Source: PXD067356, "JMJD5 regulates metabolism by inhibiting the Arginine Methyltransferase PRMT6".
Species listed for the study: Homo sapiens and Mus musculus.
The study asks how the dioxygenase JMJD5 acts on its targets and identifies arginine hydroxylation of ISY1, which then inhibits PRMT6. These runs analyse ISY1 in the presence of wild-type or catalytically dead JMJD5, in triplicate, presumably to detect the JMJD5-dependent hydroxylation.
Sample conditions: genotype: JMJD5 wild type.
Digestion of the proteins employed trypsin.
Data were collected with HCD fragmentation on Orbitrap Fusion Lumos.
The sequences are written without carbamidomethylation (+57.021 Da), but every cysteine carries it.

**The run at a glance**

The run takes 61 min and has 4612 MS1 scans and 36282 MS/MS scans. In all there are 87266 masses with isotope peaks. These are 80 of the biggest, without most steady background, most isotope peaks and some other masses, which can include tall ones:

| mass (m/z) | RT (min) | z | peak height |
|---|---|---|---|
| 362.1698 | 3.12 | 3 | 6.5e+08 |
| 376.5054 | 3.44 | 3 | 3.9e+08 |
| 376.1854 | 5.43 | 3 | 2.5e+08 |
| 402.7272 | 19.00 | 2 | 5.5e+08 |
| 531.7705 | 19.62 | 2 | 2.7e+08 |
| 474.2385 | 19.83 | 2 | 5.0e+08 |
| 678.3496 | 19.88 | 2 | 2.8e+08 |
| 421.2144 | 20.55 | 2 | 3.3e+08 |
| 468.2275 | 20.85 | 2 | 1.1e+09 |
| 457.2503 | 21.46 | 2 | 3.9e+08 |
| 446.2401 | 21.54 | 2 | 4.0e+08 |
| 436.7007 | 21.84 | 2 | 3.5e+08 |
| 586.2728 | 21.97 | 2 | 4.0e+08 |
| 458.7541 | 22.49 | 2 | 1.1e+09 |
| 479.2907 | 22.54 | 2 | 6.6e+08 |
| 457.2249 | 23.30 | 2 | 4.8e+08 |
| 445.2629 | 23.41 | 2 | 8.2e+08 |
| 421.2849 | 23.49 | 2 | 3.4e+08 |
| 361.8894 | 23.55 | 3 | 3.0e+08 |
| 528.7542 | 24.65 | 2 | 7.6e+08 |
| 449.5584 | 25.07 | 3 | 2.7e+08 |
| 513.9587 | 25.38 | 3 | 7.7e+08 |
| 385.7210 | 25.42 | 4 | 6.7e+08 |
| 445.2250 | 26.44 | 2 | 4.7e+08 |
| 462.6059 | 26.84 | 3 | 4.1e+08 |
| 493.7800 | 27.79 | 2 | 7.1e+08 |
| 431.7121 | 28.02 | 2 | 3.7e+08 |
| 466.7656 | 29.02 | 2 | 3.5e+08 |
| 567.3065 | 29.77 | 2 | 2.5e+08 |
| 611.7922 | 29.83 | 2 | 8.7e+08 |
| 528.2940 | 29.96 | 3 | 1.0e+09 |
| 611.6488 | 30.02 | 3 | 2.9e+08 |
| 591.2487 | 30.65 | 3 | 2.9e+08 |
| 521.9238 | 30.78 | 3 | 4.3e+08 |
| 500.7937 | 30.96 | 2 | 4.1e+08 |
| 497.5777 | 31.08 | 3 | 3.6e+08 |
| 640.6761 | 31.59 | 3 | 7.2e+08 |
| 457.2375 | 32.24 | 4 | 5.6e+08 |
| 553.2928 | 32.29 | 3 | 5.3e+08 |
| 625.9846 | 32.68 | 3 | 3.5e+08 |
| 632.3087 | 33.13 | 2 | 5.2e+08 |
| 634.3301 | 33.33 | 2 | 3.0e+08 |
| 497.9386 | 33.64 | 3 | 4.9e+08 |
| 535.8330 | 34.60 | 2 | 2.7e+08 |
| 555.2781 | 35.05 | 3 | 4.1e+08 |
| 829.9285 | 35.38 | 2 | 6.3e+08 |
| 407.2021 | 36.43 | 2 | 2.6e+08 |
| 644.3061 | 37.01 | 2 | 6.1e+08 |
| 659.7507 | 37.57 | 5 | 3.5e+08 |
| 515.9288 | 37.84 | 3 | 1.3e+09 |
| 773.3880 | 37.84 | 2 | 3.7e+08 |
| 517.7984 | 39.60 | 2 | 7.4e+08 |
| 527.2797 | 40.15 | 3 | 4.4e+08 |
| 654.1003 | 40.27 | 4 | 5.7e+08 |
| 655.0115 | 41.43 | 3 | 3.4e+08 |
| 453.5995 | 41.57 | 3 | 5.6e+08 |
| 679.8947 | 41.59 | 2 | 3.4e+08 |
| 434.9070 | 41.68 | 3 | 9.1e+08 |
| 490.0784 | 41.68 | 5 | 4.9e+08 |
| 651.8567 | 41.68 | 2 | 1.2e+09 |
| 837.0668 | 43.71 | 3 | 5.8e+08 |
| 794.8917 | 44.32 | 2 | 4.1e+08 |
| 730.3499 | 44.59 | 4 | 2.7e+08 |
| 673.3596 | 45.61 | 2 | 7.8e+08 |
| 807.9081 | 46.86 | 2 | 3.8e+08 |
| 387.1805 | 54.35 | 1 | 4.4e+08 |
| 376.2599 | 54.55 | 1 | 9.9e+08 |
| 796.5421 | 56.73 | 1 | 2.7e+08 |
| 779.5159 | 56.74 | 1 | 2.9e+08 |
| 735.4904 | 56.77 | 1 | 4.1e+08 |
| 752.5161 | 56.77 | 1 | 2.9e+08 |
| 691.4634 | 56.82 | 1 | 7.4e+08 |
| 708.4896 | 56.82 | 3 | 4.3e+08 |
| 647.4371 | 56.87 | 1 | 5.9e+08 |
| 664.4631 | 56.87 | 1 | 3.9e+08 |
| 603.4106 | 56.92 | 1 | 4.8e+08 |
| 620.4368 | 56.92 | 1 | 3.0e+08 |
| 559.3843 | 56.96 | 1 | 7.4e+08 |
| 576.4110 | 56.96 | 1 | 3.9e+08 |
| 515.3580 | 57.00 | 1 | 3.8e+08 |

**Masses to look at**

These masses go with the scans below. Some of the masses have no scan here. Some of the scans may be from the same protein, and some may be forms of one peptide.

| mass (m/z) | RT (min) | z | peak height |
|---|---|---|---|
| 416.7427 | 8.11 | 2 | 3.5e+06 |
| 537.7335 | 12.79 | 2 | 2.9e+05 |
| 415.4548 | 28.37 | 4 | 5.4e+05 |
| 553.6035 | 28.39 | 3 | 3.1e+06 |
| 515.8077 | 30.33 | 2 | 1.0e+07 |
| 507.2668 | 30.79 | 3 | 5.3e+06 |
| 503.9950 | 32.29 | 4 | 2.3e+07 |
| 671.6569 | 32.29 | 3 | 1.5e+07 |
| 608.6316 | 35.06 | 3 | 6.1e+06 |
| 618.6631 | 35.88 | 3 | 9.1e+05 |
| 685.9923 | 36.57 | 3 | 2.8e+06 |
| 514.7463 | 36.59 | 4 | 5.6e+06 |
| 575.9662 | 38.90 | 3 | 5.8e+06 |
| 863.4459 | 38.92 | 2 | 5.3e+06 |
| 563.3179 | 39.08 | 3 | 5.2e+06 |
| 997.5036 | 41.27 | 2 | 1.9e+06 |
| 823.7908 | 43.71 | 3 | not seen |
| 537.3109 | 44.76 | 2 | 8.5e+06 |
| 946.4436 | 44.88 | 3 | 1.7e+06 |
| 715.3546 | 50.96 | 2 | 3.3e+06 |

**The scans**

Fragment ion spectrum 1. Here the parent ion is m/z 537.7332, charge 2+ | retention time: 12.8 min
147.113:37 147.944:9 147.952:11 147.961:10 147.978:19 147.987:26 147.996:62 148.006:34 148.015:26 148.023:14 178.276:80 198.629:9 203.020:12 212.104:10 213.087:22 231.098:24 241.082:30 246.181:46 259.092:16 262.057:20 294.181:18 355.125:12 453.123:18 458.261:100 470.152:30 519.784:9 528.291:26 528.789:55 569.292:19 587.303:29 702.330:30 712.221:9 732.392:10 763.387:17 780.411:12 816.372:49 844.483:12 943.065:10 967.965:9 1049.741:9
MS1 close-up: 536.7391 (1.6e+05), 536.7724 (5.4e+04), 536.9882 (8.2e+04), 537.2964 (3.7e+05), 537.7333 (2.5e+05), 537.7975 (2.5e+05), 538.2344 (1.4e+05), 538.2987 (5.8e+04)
Ion assignments:
147.113	y(1)
213.087	PD internal
231.098	a(2)
241.082	b(2)-H2O
246.181	y(2)
259.092	b(2)
355.125	b(3)-H2O
458.261	y(4)
470.152	b(4)-H2O
569.292	y(5)-H2O
587.303	y(5)
702.330	y(6)
816.372	y(7)
Call: EENDEPDVK
Reliability: very strong

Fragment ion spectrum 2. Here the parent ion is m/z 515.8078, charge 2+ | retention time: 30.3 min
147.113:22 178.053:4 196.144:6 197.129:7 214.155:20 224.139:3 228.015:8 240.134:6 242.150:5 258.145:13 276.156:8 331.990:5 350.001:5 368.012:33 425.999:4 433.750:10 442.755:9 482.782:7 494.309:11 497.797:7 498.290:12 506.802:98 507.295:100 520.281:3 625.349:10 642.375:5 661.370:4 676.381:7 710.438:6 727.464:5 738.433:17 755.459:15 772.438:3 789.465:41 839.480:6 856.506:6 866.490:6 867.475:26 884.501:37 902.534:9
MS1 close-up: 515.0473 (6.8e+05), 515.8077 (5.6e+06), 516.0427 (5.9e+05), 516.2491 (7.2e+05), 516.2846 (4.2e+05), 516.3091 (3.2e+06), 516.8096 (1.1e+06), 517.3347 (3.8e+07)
Ion assignments:
147.113	y(1)
214.155	a(2)
224.139	b(2)-H2O
242.150	b(2)
258.145	y(2)-H2O
276.156	y(2)
433.750	b(7)-H2O++
442.755	b(7)++
494.309	b(4)-NH3
506.802	parent-H2O++
507.295	parent-NH3++
520.281	y(4)
625.349	b(5)-NH3
642.375	b(5)
676.381	y(5)
727.464	a(6)
738.433	b(6)-NH3
755.459	b(6)
772.438	y(6)-NH3
789.465	y(6)
856.506	a(7)
866.490	b(7)-H2O
867.475	b(7)-NH3
884.501	b(7)
Call: QILRMLEK
Reliability: very strong

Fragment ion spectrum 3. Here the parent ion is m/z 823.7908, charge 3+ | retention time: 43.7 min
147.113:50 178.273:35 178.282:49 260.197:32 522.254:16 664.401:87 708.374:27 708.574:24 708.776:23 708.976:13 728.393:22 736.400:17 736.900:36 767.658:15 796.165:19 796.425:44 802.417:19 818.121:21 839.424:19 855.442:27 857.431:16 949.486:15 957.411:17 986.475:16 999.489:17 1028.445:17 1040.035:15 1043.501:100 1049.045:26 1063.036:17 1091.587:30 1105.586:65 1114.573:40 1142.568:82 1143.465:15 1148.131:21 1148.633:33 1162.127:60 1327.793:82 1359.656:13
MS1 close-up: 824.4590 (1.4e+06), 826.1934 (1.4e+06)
Ion assignments:
147.113	y(1)
260.197	y(2)
522.254	b(9)++
664.401	y(12)++
728.393	b(6)
818.121	parent-NH3+++
839.424	b(7)-H2O
857.431	b(7)
986.475	b(8)
1040.035	b(19)-H2O++
1043.501	b(9)
1049.045	b(19)++
1091.587	y(20)-H2O++
1105.586	b(20)++
1114.573	a(10)
1142.568	b(10)
1162.127	b(21)++
1327.793	y(12)
Call: IRLESEEEGVPSTAIREISLLK
Reliability: strong

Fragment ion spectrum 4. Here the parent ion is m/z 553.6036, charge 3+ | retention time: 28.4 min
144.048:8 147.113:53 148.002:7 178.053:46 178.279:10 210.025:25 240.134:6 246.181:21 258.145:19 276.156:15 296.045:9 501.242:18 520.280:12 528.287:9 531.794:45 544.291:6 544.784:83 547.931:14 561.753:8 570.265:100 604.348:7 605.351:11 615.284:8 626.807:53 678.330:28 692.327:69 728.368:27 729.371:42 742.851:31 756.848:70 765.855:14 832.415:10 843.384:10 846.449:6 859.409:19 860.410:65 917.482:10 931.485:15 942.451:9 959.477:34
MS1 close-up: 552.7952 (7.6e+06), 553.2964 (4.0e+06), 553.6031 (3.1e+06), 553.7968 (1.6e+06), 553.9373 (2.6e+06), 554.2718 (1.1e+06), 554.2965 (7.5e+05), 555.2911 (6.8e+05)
Ion assignments:
147.113	y(1)
258.145	y(2)-H2O
276.156	y(2)
501.242	b(4)
520.280	y(4)
547.931	parent-NH3+++
561.753	b(9)-NH3++
570.265	b(9)++
626.807	b(10)++
678.330	y(11)-H2O++
692.327	y(6)
742.851	y(12)-H2O++
756.848	b(12)++
Call: REQSRFYGDLMEK
Reliability: very strong

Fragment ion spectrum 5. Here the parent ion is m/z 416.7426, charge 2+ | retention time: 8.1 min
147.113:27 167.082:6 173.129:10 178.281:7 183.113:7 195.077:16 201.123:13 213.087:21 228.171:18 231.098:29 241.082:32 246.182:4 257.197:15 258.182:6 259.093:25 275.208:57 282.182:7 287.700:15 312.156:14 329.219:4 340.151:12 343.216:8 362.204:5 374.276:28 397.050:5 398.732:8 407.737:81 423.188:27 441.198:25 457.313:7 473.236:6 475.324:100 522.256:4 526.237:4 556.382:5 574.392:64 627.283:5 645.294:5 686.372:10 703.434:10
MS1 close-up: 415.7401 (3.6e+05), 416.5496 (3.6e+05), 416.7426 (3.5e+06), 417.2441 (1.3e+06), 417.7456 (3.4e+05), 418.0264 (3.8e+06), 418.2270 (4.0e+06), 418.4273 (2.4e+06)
Ion assignments:
147.113	y(1)
173.129	VT-CO internal
183.113	VT-H2O internal
201.123	VT internal
228.171	VK internal
231.098	a(2)
241.082	b(2)-H2O
257.197	y(2)-H2O
258.182	y(2)-NH3
259.093	b(2)
275.208	y(2)
287.700	y(5)++
329.219	TVK internal
340.151	b(3)-H2O
343.216	y(6)-H2O++
374.276	y(3)
407.737	parent-H2O++
441.198	b(4)-H2O
457.313	y(4)-H2O
475.324	y(4)
556.382	y(5)-H2O
574.392	y(5)
686.372	b(6)
703.434	y(6)
Call: EEVTVKK
Reliability: very strong

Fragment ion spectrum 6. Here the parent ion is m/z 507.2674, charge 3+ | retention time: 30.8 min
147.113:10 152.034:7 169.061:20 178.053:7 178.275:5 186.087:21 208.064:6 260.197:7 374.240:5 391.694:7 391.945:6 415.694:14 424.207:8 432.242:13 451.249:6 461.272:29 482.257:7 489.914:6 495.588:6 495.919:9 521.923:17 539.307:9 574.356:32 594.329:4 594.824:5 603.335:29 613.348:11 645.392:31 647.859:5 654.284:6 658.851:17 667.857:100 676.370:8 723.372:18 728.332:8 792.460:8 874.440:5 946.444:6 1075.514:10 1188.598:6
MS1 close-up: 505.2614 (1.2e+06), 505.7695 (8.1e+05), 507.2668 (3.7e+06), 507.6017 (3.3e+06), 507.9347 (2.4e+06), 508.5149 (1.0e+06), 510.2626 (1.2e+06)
Ion assignments:
147.113	y(1)
169.061	b(2)-NH3
186.087	b(2)
260.197	y(2)
374.240	y(3)
461.272	y(4)
539.307	y(9)++
574.356	y(5)
594.329	y(10)-H2O++
594.824	y(10)-NH3++
603.335	y(10)++
645.392	y(6)
658.851	y(11)-H2O++
667.857	y(11)++
723.372	y(12)-NH3++
728.332	b(6)
792.460	y(7)
946.444	b(8)
Call: GQEQREFALSNLK
Reliability: very strong

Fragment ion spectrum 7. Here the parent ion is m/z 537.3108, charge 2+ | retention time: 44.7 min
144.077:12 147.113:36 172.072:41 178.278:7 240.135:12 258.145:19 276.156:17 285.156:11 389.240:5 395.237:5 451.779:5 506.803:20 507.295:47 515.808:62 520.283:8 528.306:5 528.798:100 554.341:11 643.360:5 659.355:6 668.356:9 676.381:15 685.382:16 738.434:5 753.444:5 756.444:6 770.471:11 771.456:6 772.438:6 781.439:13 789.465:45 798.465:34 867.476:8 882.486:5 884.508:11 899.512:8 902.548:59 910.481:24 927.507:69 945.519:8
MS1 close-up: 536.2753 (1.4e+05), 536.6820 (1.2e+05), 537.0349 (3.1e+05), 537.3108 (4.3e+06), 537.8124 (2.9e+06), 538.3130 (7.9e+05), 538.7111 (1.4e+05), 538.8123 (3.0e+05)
Relative to scan 2, this peptide measures about 43.01 Da heavier. The peaks in common include that scan's y(1), y(2), y(4), y(5) and y(6). Moved by the same mass: scan 2's b(2) to 285.156, b(5) to 685.382, b(6) to 798.465, b(7) to 927.507.
Ion assignments:
144.077	a(1)
147.113	y(1)
172.072	b(1)
258.145	y(2)-H2O
276.156	y(2)
285.156	b(2)
389.240	y(3)
395.237	y(6)++
451.779	y(7)++
520.283	y(4)
528.306	parent-H2O++
528.798	parent-NH3++
554.341	b(4)
659.355	y(5)-NH3
668.356	b(5)-NH3
676.381	y(5)
685.382	b(5)
770.471	a(6)
771.456	y(6)-H2O
772.438	y(6)-NH3
781.439	b(6)-NH3
789.465	y(6)
798.465	b(6)
899.512	a(7)
902.548	y(7)
910.481	b(7)-NH3
927.507	b(7)
Call: (+43.01)-QILRMLEK
Reliability: strong

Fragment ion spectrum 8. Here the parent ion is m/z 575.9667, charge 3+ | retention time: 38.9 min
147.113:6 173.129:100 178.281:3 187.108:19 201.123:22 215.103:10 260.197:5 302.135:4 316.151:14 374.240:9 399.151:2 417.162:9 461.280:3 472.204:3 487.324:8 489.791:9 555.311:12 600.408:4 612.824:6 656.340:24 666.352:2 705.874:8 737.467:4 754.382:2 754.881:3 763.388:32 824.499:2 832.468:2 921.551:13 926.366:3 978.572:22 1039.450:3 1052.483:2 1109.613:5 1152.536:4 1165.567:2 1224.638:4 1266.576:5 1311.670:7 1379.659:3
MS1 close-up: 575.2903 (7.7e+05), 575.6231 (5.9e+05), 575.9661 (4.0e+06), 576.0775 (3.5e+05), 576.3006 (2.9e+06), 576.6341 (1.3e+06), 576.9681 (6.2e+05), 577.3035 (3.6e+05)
Ion assignments:
147.113	y(1)
173.129	a(2)
187.108	VS internal
201.123	b(2)
215.103	VD internal
260.197	y(2)
302.135	DVS internal
316.151	b(3)
374.240	y(3)
417.162	DVSD internal
461.280	y(8)++
487.324	y(4)
489.791	y(9)++
555.311	y(10)++
600.408	y(5)
612.824	y(11)++
656.340	y(12)++
705.874	y(13)++
737.467	y(6)
754.382	y(14)-H2O++
754.881	y(14)-NH3++
763.388	y(14)++
824.499	y(7)
921.551	y(8)
978.572	y(9)
1109.613	y(10)
1224.638	y(11)
1311.670	y(12)
Call: TVDVSDMGPSHIINIK
Reliability: very strong

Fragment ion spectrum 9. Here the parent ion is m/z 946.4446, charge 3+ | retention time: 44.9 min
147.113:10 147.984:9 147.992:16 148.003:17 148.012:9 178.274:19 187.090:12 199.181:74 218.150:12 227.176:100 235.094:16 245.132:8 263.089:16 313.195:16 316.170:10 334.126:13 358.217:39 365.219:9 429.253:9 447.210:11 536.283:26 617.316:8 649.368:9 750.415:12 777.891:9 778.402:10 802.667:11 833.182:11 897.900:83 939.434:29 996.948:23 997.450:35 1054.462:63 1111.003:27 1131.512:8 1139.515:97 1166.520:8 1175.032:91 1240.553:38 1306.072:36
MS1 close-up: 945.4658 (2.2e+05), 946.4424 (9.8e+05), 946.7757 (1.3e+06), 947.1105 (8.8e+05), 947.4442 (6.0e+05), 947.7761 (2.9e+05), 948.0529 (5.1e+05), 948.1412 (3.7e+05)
Ion assignments:
147.113	y(1)
199.181	a(2)
218.150	y(2)
227.176	b(2)
235.094	MM-CO internal
245.132	LM internal
263.089	MM internal
334.126	MMA internal
358.217	b(3)
365.219	y(3)
447.210	LMMA internal
536.283	y(5)
617.316	b(6)
649.368	y(6)
750.415	y(7)
777.891	y(15)++
939.434	y(17)++
996.948	y(18)++
997.450	y(18)++ 13C
1054.462	y(19)++
1111.003	y(20)++
1139.515	y(21)++
1166.520	y(22)-NH3++
1175.032	y(22)++
1240.553	y(23)++
1306.072	y(24)++
Call: LLMMAGIDDCYTSARGCTATLGNFAK
Reliability: very strong

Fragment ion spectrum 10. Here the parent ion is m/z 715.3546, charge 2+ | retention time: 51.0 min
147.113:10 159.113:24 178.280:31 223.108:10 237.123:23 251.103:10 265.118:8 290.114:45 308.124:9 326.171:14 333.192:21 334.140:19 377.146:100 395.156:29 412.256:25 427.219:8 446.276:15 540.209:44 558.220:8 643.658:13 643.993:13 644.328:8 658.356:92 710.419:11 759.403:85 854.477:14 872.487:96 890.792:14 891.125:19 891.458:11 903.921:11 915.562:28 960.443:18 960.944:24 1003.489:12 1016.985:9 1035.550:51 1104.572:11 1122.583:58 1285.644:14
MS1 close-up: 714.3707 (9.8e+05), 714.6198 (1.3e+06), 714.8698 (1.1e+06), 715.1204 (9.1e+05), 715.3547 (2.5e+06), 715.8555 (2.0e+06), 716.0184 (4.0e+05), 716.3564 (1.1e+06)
Ion assignments:
147.113	y(1)
223.108	YS-CO internal
251.103	YS internal
290.114	b(2)-H2O
308.124	b(2)
326.171	PDL internal
333.192	y(2)
377.146	b(3)-H2O
395.156	b(3)
427.219	LTPD internal
446.276	y(3)
540.209	b(4)-H2O
558.220	b(4)
658.356	y(5)
759.403	y(6)
854.477	y(7)-H2O
872.487	y(7)
1035.550	y(8)
1104.572	y(9)-H2O
1122.583	y(9)
1285.644	y(10)
Call: (+43.01)-TYSYLTPDLWK
Reliability: strong

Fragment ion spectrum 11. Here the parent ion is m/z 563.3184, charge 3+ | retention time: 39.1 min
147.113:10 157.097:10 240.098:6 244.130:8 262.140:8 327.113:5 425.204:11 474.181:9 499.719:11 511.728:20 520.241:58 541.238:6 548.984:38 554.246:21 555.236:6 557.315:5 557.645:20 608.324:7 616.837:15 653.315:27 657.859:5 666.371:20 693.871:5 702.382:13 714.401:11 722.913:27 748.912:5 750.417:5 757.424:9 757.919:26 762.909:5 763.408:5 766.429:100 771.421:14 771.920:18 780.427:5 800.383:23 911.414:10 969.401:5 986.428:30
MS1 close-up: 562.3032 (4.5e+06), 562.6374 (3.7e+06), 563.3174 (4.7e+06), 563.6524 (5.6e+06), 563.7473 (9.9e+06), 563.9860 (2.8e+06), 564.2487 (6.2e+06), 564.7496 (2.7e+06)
Ion assignments:
147.113	y(1)
157.097	b(1)
244.130	b(2)
557.315	parent-H2O+++
557.645	parent-NH3+++
608.324	y(10)-NH3++
616.837	y(10)++
657.859	y(11)-NH3++
666.371	y(11)++
714.401	b(12)++
722.913	y(12)++
757.424	y(13)-H2O++
757.919	y(13)-NH3++
762.909	b(13)-NH3++
763.408	b(13)-NH3++ 13C
766.429	y(13)++
771.421	b(13)++
771.920	b(13)++ 13C
Call: (+43.01)-LSIVPVRRGYWGNK
Reliability: weak

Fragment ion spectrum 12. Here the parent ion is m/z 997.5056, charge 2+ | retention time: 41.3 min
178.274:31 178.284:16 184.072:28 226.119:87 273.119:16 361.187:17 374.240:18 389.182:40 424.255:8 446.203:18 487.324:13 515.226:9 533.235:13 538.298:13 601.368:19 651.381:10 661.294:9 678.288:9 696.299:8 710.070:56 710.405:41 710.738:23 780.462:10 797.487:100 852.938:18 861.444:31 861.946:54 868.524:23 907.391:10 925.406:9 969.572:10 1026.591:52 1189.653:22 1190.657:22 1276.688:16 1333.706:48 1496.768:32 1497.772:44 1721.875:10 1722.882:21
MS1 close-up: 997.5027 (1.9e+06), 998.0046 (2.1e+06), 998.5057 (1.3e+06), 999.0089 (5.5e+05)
Ion assignments:
184.072	b(2)-H2O
226.119	PQ internal
273.119	b(3)
374.240	y(3)
389.182	PQY internal
424.255	PVNL internal
446.203	PQYG internal
487.324	y(4)
533.235	PQYGS internal
538.298	PVNLN internal
601.368	y(5)
651.381	PVNLNI internal
661.294	b(6)
696.299	PQYGSY internal
780.462	y(7)-NH3
797.487	y(7)
852.938	y(16)-NH3++
861.444	y(16)++
861.946	y(16)++ 13C
868.524	y(8)
969.572	y(9)
1026.591	y(10)
1189.653	y(11)
1190.657	y(11) 13C
1276.688	y(12)
1333.706	y(13)
1496.768	y(14)
1497.772	y(14) 13C
1721.875	y(16)
Call: (+43.01)-TGAPQYGSYGTAPVNLNIK
Reliability: moderate

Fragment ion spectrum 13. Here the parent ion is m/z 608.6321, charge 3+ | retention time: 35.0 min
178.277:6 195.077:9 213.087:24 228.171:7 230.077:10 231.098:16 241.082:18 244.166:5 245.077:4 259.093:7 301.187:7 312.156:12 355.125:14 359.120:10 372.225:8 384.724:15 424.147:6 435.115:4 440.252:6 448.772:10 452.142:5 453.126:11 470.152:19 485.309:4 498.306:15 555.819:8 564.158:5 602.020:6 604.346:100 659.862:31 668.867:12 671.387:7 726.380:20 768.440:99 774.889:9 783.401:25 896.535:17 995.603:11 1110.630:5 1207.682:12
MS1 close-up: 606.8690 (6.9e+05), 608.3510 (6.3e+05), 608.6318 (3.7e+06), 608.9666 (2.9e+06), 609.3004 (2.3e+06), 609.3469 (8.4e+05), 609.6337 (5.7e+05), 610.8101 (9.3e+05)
Against scan 1, the neutral mass is about 749.42 Da heavier. Shared peaks include that scan's b(2). Moved by the same mass: that scan's y(1) to 896.535 (y(8) here), y(2) to 995.603 (y(9) here), y(4) to 1207.682 (y(11) here).
Ion assignments:
213.087	PD internal
228.171	VK internal
230.077	ND internal
231.098	a(2)
241.082	b(2)-H2O
244.166	y(2)
245.077	DE internal
259.093	b(2)
301.187	y(3)
312.156	PDV internal
355.125	b(3)-H2O
359.120	END internal
372.225	y(4)
384.724	y(7)++
440.252	PDVK internal
448.772	y(8)++
470.152	b(4)-H2O
485.309	y(5)
498.306	y(9)++
555.819	y(10)++
604.346	y(11)++
659.862	y(12)-H2O++
668.867	y(12)++
671.387	y(6)
726.380	y(13)++
768.440	y(7)
774.889	y(14)-NH3++
783.401	y(14)++
896.535	y(8)
995.603	y(9)
1110.630	y(10)
1207.682	y(11)
Call: EENDEPDVKPWLAGPK
Reliability: very strong

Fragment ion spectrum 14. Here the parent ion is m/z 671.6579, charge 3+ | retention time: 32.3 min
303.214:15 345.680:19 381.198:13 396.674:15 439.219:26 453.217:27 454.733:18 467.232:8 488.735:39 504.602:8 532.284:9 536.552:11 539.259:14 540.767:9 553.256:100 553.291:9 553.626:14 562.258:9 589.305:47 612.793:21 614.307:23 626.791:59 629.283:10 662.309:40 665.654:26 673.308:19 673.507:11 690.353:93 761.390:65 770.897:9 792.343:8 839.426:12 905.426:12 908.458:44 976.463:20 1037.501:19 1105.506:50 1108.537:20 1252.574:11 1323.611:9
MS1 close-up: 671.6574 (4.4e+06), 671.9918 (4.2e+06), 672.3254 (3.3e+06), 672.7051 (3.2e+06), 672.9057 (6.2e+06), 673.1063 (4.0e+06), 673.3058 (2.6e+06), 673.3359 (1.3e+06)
Ion assignments:
303.214	y(2)
345.680	y(6)++
381.198	y(7)++
396.674	b(6)++
453.217	b(7)++
454.733	y(8)++
488.735	b(8)++
532.284	y(4)
553.256	b(9)++
589.305	y(5)
614.307	y(15)+++
626.791	b(10)++
629.283	b(5)
662.309	b(11)++
665.654	parent-H2O+++
690.353	y(6)
761.390	y(7)
770.897	y(13)++
792.343	b(6)
839.426	y(14)++
905.426	b(7)
908.458	y(8)
976.463	b(8)
1037.501	y(9)
1105.506	b(9)
1108.537	y(10)
1252.574	b(10)
1323.611	b(11)
Call: GDYHRYLAEFATGNDRK
Reliability: very strong

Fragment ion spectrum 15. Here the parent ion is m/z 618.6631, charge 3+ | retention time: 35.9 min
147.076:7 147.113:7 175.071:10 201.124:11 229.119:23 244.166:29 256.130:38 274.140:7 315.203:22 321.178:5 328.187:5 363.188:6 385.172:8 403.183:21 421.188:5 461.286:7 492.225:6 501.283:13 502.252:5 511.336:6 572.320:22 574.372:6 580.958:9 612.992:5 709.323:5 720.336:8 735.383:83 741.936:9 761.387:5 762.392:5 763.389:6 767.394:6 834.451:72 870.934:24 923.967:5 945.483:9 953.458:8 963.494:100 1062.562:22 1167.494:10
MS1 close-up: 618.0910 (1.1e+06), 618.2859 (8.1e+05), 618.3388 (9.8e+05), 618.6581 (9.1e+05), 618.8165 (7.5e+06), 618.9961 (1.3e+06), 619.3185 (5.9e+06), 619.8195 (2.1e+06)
Ion assignments:
147.113	y(1)
244.166	y(4)++
461.286	y(8)++
612.992	parent-NH3+++
763.389	y(14)++
Call: KTVDVSDMGPSHIINIK
Reliability: very weak

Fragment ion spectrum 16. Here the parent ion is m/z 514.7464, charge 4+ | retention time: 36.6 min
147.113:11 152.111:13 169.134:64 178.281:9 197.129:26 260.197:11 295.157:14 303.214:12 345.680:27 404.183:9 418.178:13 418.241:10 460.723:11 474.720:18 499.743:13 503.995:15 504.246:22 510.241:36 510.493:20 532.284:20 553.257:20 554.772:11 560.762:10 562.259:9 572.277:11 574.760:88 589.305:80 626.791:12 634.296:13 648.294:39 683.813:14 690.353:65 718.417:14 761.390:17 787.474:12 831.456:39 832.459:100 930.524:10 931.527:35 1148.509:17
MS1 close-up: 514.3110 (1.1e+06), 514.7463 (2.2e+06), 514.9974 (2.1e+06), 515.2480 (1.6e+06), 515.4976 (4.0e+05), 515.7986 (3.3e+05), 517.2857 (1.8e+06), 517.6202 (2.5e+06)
Compared with scan 14, the neutral mass is about 43.00 Da heavier. Recurring here: scan 14's y(2), y(4), y(5), y(6), y(6)++ and y(7). Moved by the same mass, divided by the ion's charge: that scan's b(6)++ to 418.178, b(7)++ to 474.720, b(8)++ to 510.241, b(9) to 1148.509, b(9)++ to 574.760.
Ion assignments:
147.113	y(1)
152.111	y(2)++
295.157	y(5)++
303.214	y(2)
345.680	y(6)++
418.178	b(6)++
418.241	y(3)
474.720	b(7)++
510.241	b(8)++
510.493	parent-NH3++++
532.284	y(4)
554.772	y(10)++
572.277	y(5)-NH3
574.760	b(9)++
589.305	y(5)
648.294	b(10)++
683.813	b(11)++
690.353	y(6)
761.390	y(7)
1148.509	b(9)
Call: (+43.01)-GDYHRYLAEFATGNDRK
Reliability: strong

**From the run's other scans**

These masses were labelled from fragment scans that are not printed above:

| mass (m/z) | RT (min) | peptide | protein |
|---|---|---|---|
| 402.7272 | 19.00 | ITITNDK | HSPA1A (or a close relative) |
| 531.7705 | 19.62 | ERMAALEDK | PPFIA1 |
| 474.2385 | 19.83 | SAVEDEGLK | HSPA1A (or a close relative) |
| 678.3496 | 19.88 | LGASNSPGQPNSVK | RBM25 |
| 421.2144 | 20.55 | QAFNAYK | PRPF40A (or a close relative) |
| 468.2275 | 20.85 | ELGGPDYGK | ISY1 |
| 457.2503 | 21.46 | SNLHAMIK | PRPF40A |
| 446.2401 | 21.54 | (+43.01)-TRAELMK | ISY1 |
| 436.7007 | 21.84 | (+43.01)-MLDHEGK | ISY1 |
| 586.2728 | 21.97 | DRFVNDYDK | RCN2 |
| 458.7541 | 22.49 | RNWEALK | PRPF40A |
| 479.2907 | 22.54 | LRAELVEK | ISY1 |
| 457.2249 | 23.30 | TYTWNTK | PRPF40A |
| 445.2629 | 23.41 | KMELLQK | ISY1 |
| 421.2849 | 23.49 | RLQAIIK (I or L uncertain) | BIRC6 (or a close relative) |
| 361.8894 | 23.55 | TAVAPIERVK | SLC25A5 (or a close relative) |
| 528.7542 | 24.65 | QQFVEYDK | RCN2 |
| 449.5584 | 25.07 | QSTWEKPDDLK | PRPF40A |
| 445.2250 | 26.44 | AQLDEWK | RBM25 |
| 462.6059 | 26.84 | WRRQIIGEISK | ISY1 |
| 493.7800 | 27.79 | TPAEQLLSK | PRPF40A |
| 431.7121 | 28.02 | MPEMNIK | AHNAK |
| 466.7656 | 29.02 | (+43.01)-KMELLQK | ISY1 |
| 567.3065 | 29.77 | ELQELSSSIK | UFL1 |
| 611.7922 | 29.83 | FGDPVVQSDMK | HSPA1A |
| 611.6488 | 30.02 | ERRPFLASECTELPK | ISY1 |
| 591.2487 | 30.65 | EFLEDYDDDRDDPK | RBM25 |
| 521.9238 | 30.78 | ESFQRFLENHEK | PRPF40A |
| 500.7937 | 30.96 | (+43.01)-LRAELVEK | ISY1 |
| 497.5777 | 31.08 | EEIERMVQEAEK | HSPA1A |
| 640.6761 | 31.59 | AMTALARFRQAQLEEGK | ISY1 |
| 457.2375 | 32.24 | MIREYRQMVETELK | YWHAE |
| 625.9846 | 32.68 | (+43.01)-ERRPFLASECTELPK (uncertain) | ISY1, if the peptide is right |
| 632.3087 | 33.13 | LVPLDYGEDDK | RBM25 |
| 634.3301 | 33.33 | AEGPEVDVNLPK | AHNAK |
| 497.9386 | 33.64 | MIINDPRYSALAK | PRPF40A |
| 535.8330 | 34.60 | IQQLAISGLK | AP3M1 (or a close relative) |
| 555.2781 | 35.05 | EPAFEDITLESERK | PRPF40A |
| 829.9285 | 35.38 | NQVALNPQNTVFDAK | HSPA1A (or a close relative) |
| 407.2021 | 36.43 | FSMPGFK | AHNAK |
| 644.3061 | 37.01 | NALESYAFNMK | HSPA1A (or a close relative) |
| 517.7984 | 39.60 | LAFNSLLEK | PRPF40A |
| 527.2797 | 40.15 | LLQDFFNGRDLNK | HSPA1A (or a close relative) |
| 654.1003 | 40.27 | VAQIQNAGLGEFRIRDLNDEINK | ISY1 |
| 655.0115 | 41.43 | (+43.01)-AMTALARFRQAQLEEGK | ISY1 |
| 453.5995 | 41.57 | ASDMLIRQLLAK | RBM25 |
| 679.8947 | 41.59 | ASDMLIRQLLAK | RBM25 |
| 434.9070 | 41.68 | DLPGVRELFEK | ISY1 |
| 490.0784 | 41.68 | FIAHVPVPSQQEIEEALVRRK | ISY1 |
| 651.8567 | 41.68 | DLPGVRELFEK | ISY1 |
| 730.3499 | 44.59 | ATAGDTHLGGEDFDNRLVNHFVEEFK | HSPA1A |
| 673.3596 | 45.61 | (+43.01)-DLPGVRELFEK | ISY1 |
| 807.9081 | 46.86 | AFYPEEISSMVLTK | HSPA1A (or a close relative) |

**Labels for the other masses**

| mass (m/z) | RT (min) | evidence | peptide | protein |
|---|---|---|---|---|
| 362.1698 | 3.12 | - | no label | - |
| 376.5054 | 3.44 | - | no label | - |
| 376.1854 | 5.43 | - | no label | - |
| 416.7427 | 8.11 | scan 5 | EEVTVKK | POLR3D |
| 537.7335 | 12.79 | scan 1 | EENDEPDVK | POLR3D |
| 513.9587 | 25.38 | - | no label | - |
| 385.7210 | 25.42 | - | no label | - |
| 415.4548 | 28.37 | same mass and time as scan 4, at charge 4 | REQSRFYGDLMEK | DDX23 |
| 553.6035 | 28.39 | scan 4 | REQSRFYGDLMEK | DDX23 |
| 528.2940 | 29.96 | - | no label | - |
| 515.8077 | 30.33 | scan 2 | QILRMLEK | POLR3D |
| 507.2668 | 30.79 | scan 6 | GQEQREFALSNLK | DDX23 |
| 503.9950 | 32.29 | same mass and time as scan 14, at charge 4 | GDYHRYLAEFATGNDRK | YWHAE |
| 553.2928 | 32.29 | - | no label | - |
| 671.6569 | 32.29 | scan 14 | GDYHRYLAEFATGNDRK | YWHAE |
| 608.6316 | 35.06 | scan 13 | EENDEPDVKPWLAGPK | POLR3D |
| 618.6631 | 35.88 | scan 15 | KTVDVSDMGPSHIINIK (only a guess) | POLR3D, if the peptide is right |
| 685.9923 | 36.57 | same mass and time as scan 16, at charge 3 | (+43.01)-GDYHRYLAEFATGNDRK | YWHAE |
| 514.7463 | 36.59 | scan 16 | (+43.01)-GDYHRYLAEFATGNDRK | YWHAE |
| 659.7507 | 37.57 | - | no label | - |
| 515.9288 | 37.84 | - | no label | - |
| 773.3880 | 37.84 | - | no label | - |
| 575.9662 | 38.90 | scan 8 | TVDVSDMGPSHIINIK | POLR3D |
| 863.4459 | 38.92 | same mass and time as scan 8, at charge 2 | TVDVSDMGPSHIINIK | POLR3D |
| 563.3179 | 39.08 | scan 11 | (+43.01)-LSIVPVRRGYWGNK (only a guess) | RPS2, if the peptide is right |
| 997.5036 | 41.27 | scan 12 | (+43.01)-TGAPQYGSYGTAPVNLNIK (uncertain) | FIP1L1, if the peptide is right |
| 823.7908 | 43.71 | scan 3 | IRLESEEEGVPSTAIREISLLK | CDK1 |
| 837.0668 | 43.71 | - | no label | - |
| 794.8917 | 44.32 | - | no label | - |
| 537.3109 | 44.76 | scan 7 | (+43.01)-QILRMLEK | POLR3D |
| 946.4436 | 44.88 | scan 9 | LLMMAGIDDCYTSARGCTATLGNFAK | RPS2 |
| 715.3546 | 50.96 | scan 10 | (+43.01)-TYSYLTPDLWK | RPS2 |
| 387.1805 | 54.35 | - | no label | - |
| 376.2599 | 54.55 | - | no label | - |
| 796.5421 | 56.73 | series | probably an ethoxylated polymer, one of a series 44.026 Da apart in neutral mass | - |
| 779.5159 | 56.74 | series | probably an ethoxylated polymer, one of a series 44.026 Da apart in neutral mass | - |
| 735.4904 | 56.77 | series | probably an ethoxylated polymer, one of a series 44.026 Da apart in neutral mass | - |
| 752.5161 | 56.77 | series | probably an ethoxylated polymer, one of a series 44.026 Da apart in neutral mass | - |
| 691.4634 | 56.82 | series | probably an ethoxylated polymer, one of a series 44.026 Da apart in neutral mass | - |
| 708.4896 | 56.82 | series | probably an ethoxylated polymer, one of a series 44.026 Da apart in neutral mass | - |
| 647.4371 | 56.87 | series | probably an ethoxylated polymer, one of a series 44.026 Da apart in neutral mass | - |
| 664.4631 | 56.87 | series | probably an ethoxylated polymer, one of a series 44.026 Da apart in neutral mass | - |
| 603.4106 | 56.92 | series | probably an ethoxylated polymer, one of a series 44.026 Da apart in neutral mass | - |
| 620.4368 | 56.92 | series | probably an ethoxylated polymer, one of a series 44.026 Da apart in neutral mass | - |
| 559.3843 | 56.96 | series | probably an ethoxylated polymer, one of a series 44.026 Da apart in neutral mass | - |
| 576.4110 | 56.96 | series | probably an ethoxylated polymer, one of a series 44.026 Da apart in neutral mass | - |
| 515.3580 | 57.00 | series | probably an ethoxylated polymer, one of a series 44.026 Da apart in neutral mass | - |

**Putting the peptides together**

- Scans 1, 2, 5, 7, 8 and 13: 5 peptides of DNA-directed RNA polymerase III subunit RPC4 (POLR3D, P05423). These scans cover residues 73-79, 126-141, 153-160 and 191-206 of its 398 residues. Scan 15 may belong here too.
- Scans 4 and 6: 2 peptides of Probable ATP-dependent RNA helicase DDX23 (DDX23, Q9BUQ8). These scans cover residues 314-326 and 699-711 of its 820 residues.
- Scans 9 and 10: 2 peptides of Small ribosomal subunit protein uS5 (RPS2, P15880). These scans cover residues 213-238 and 247-257 of its 293 residues. Scan 11 may belong here too.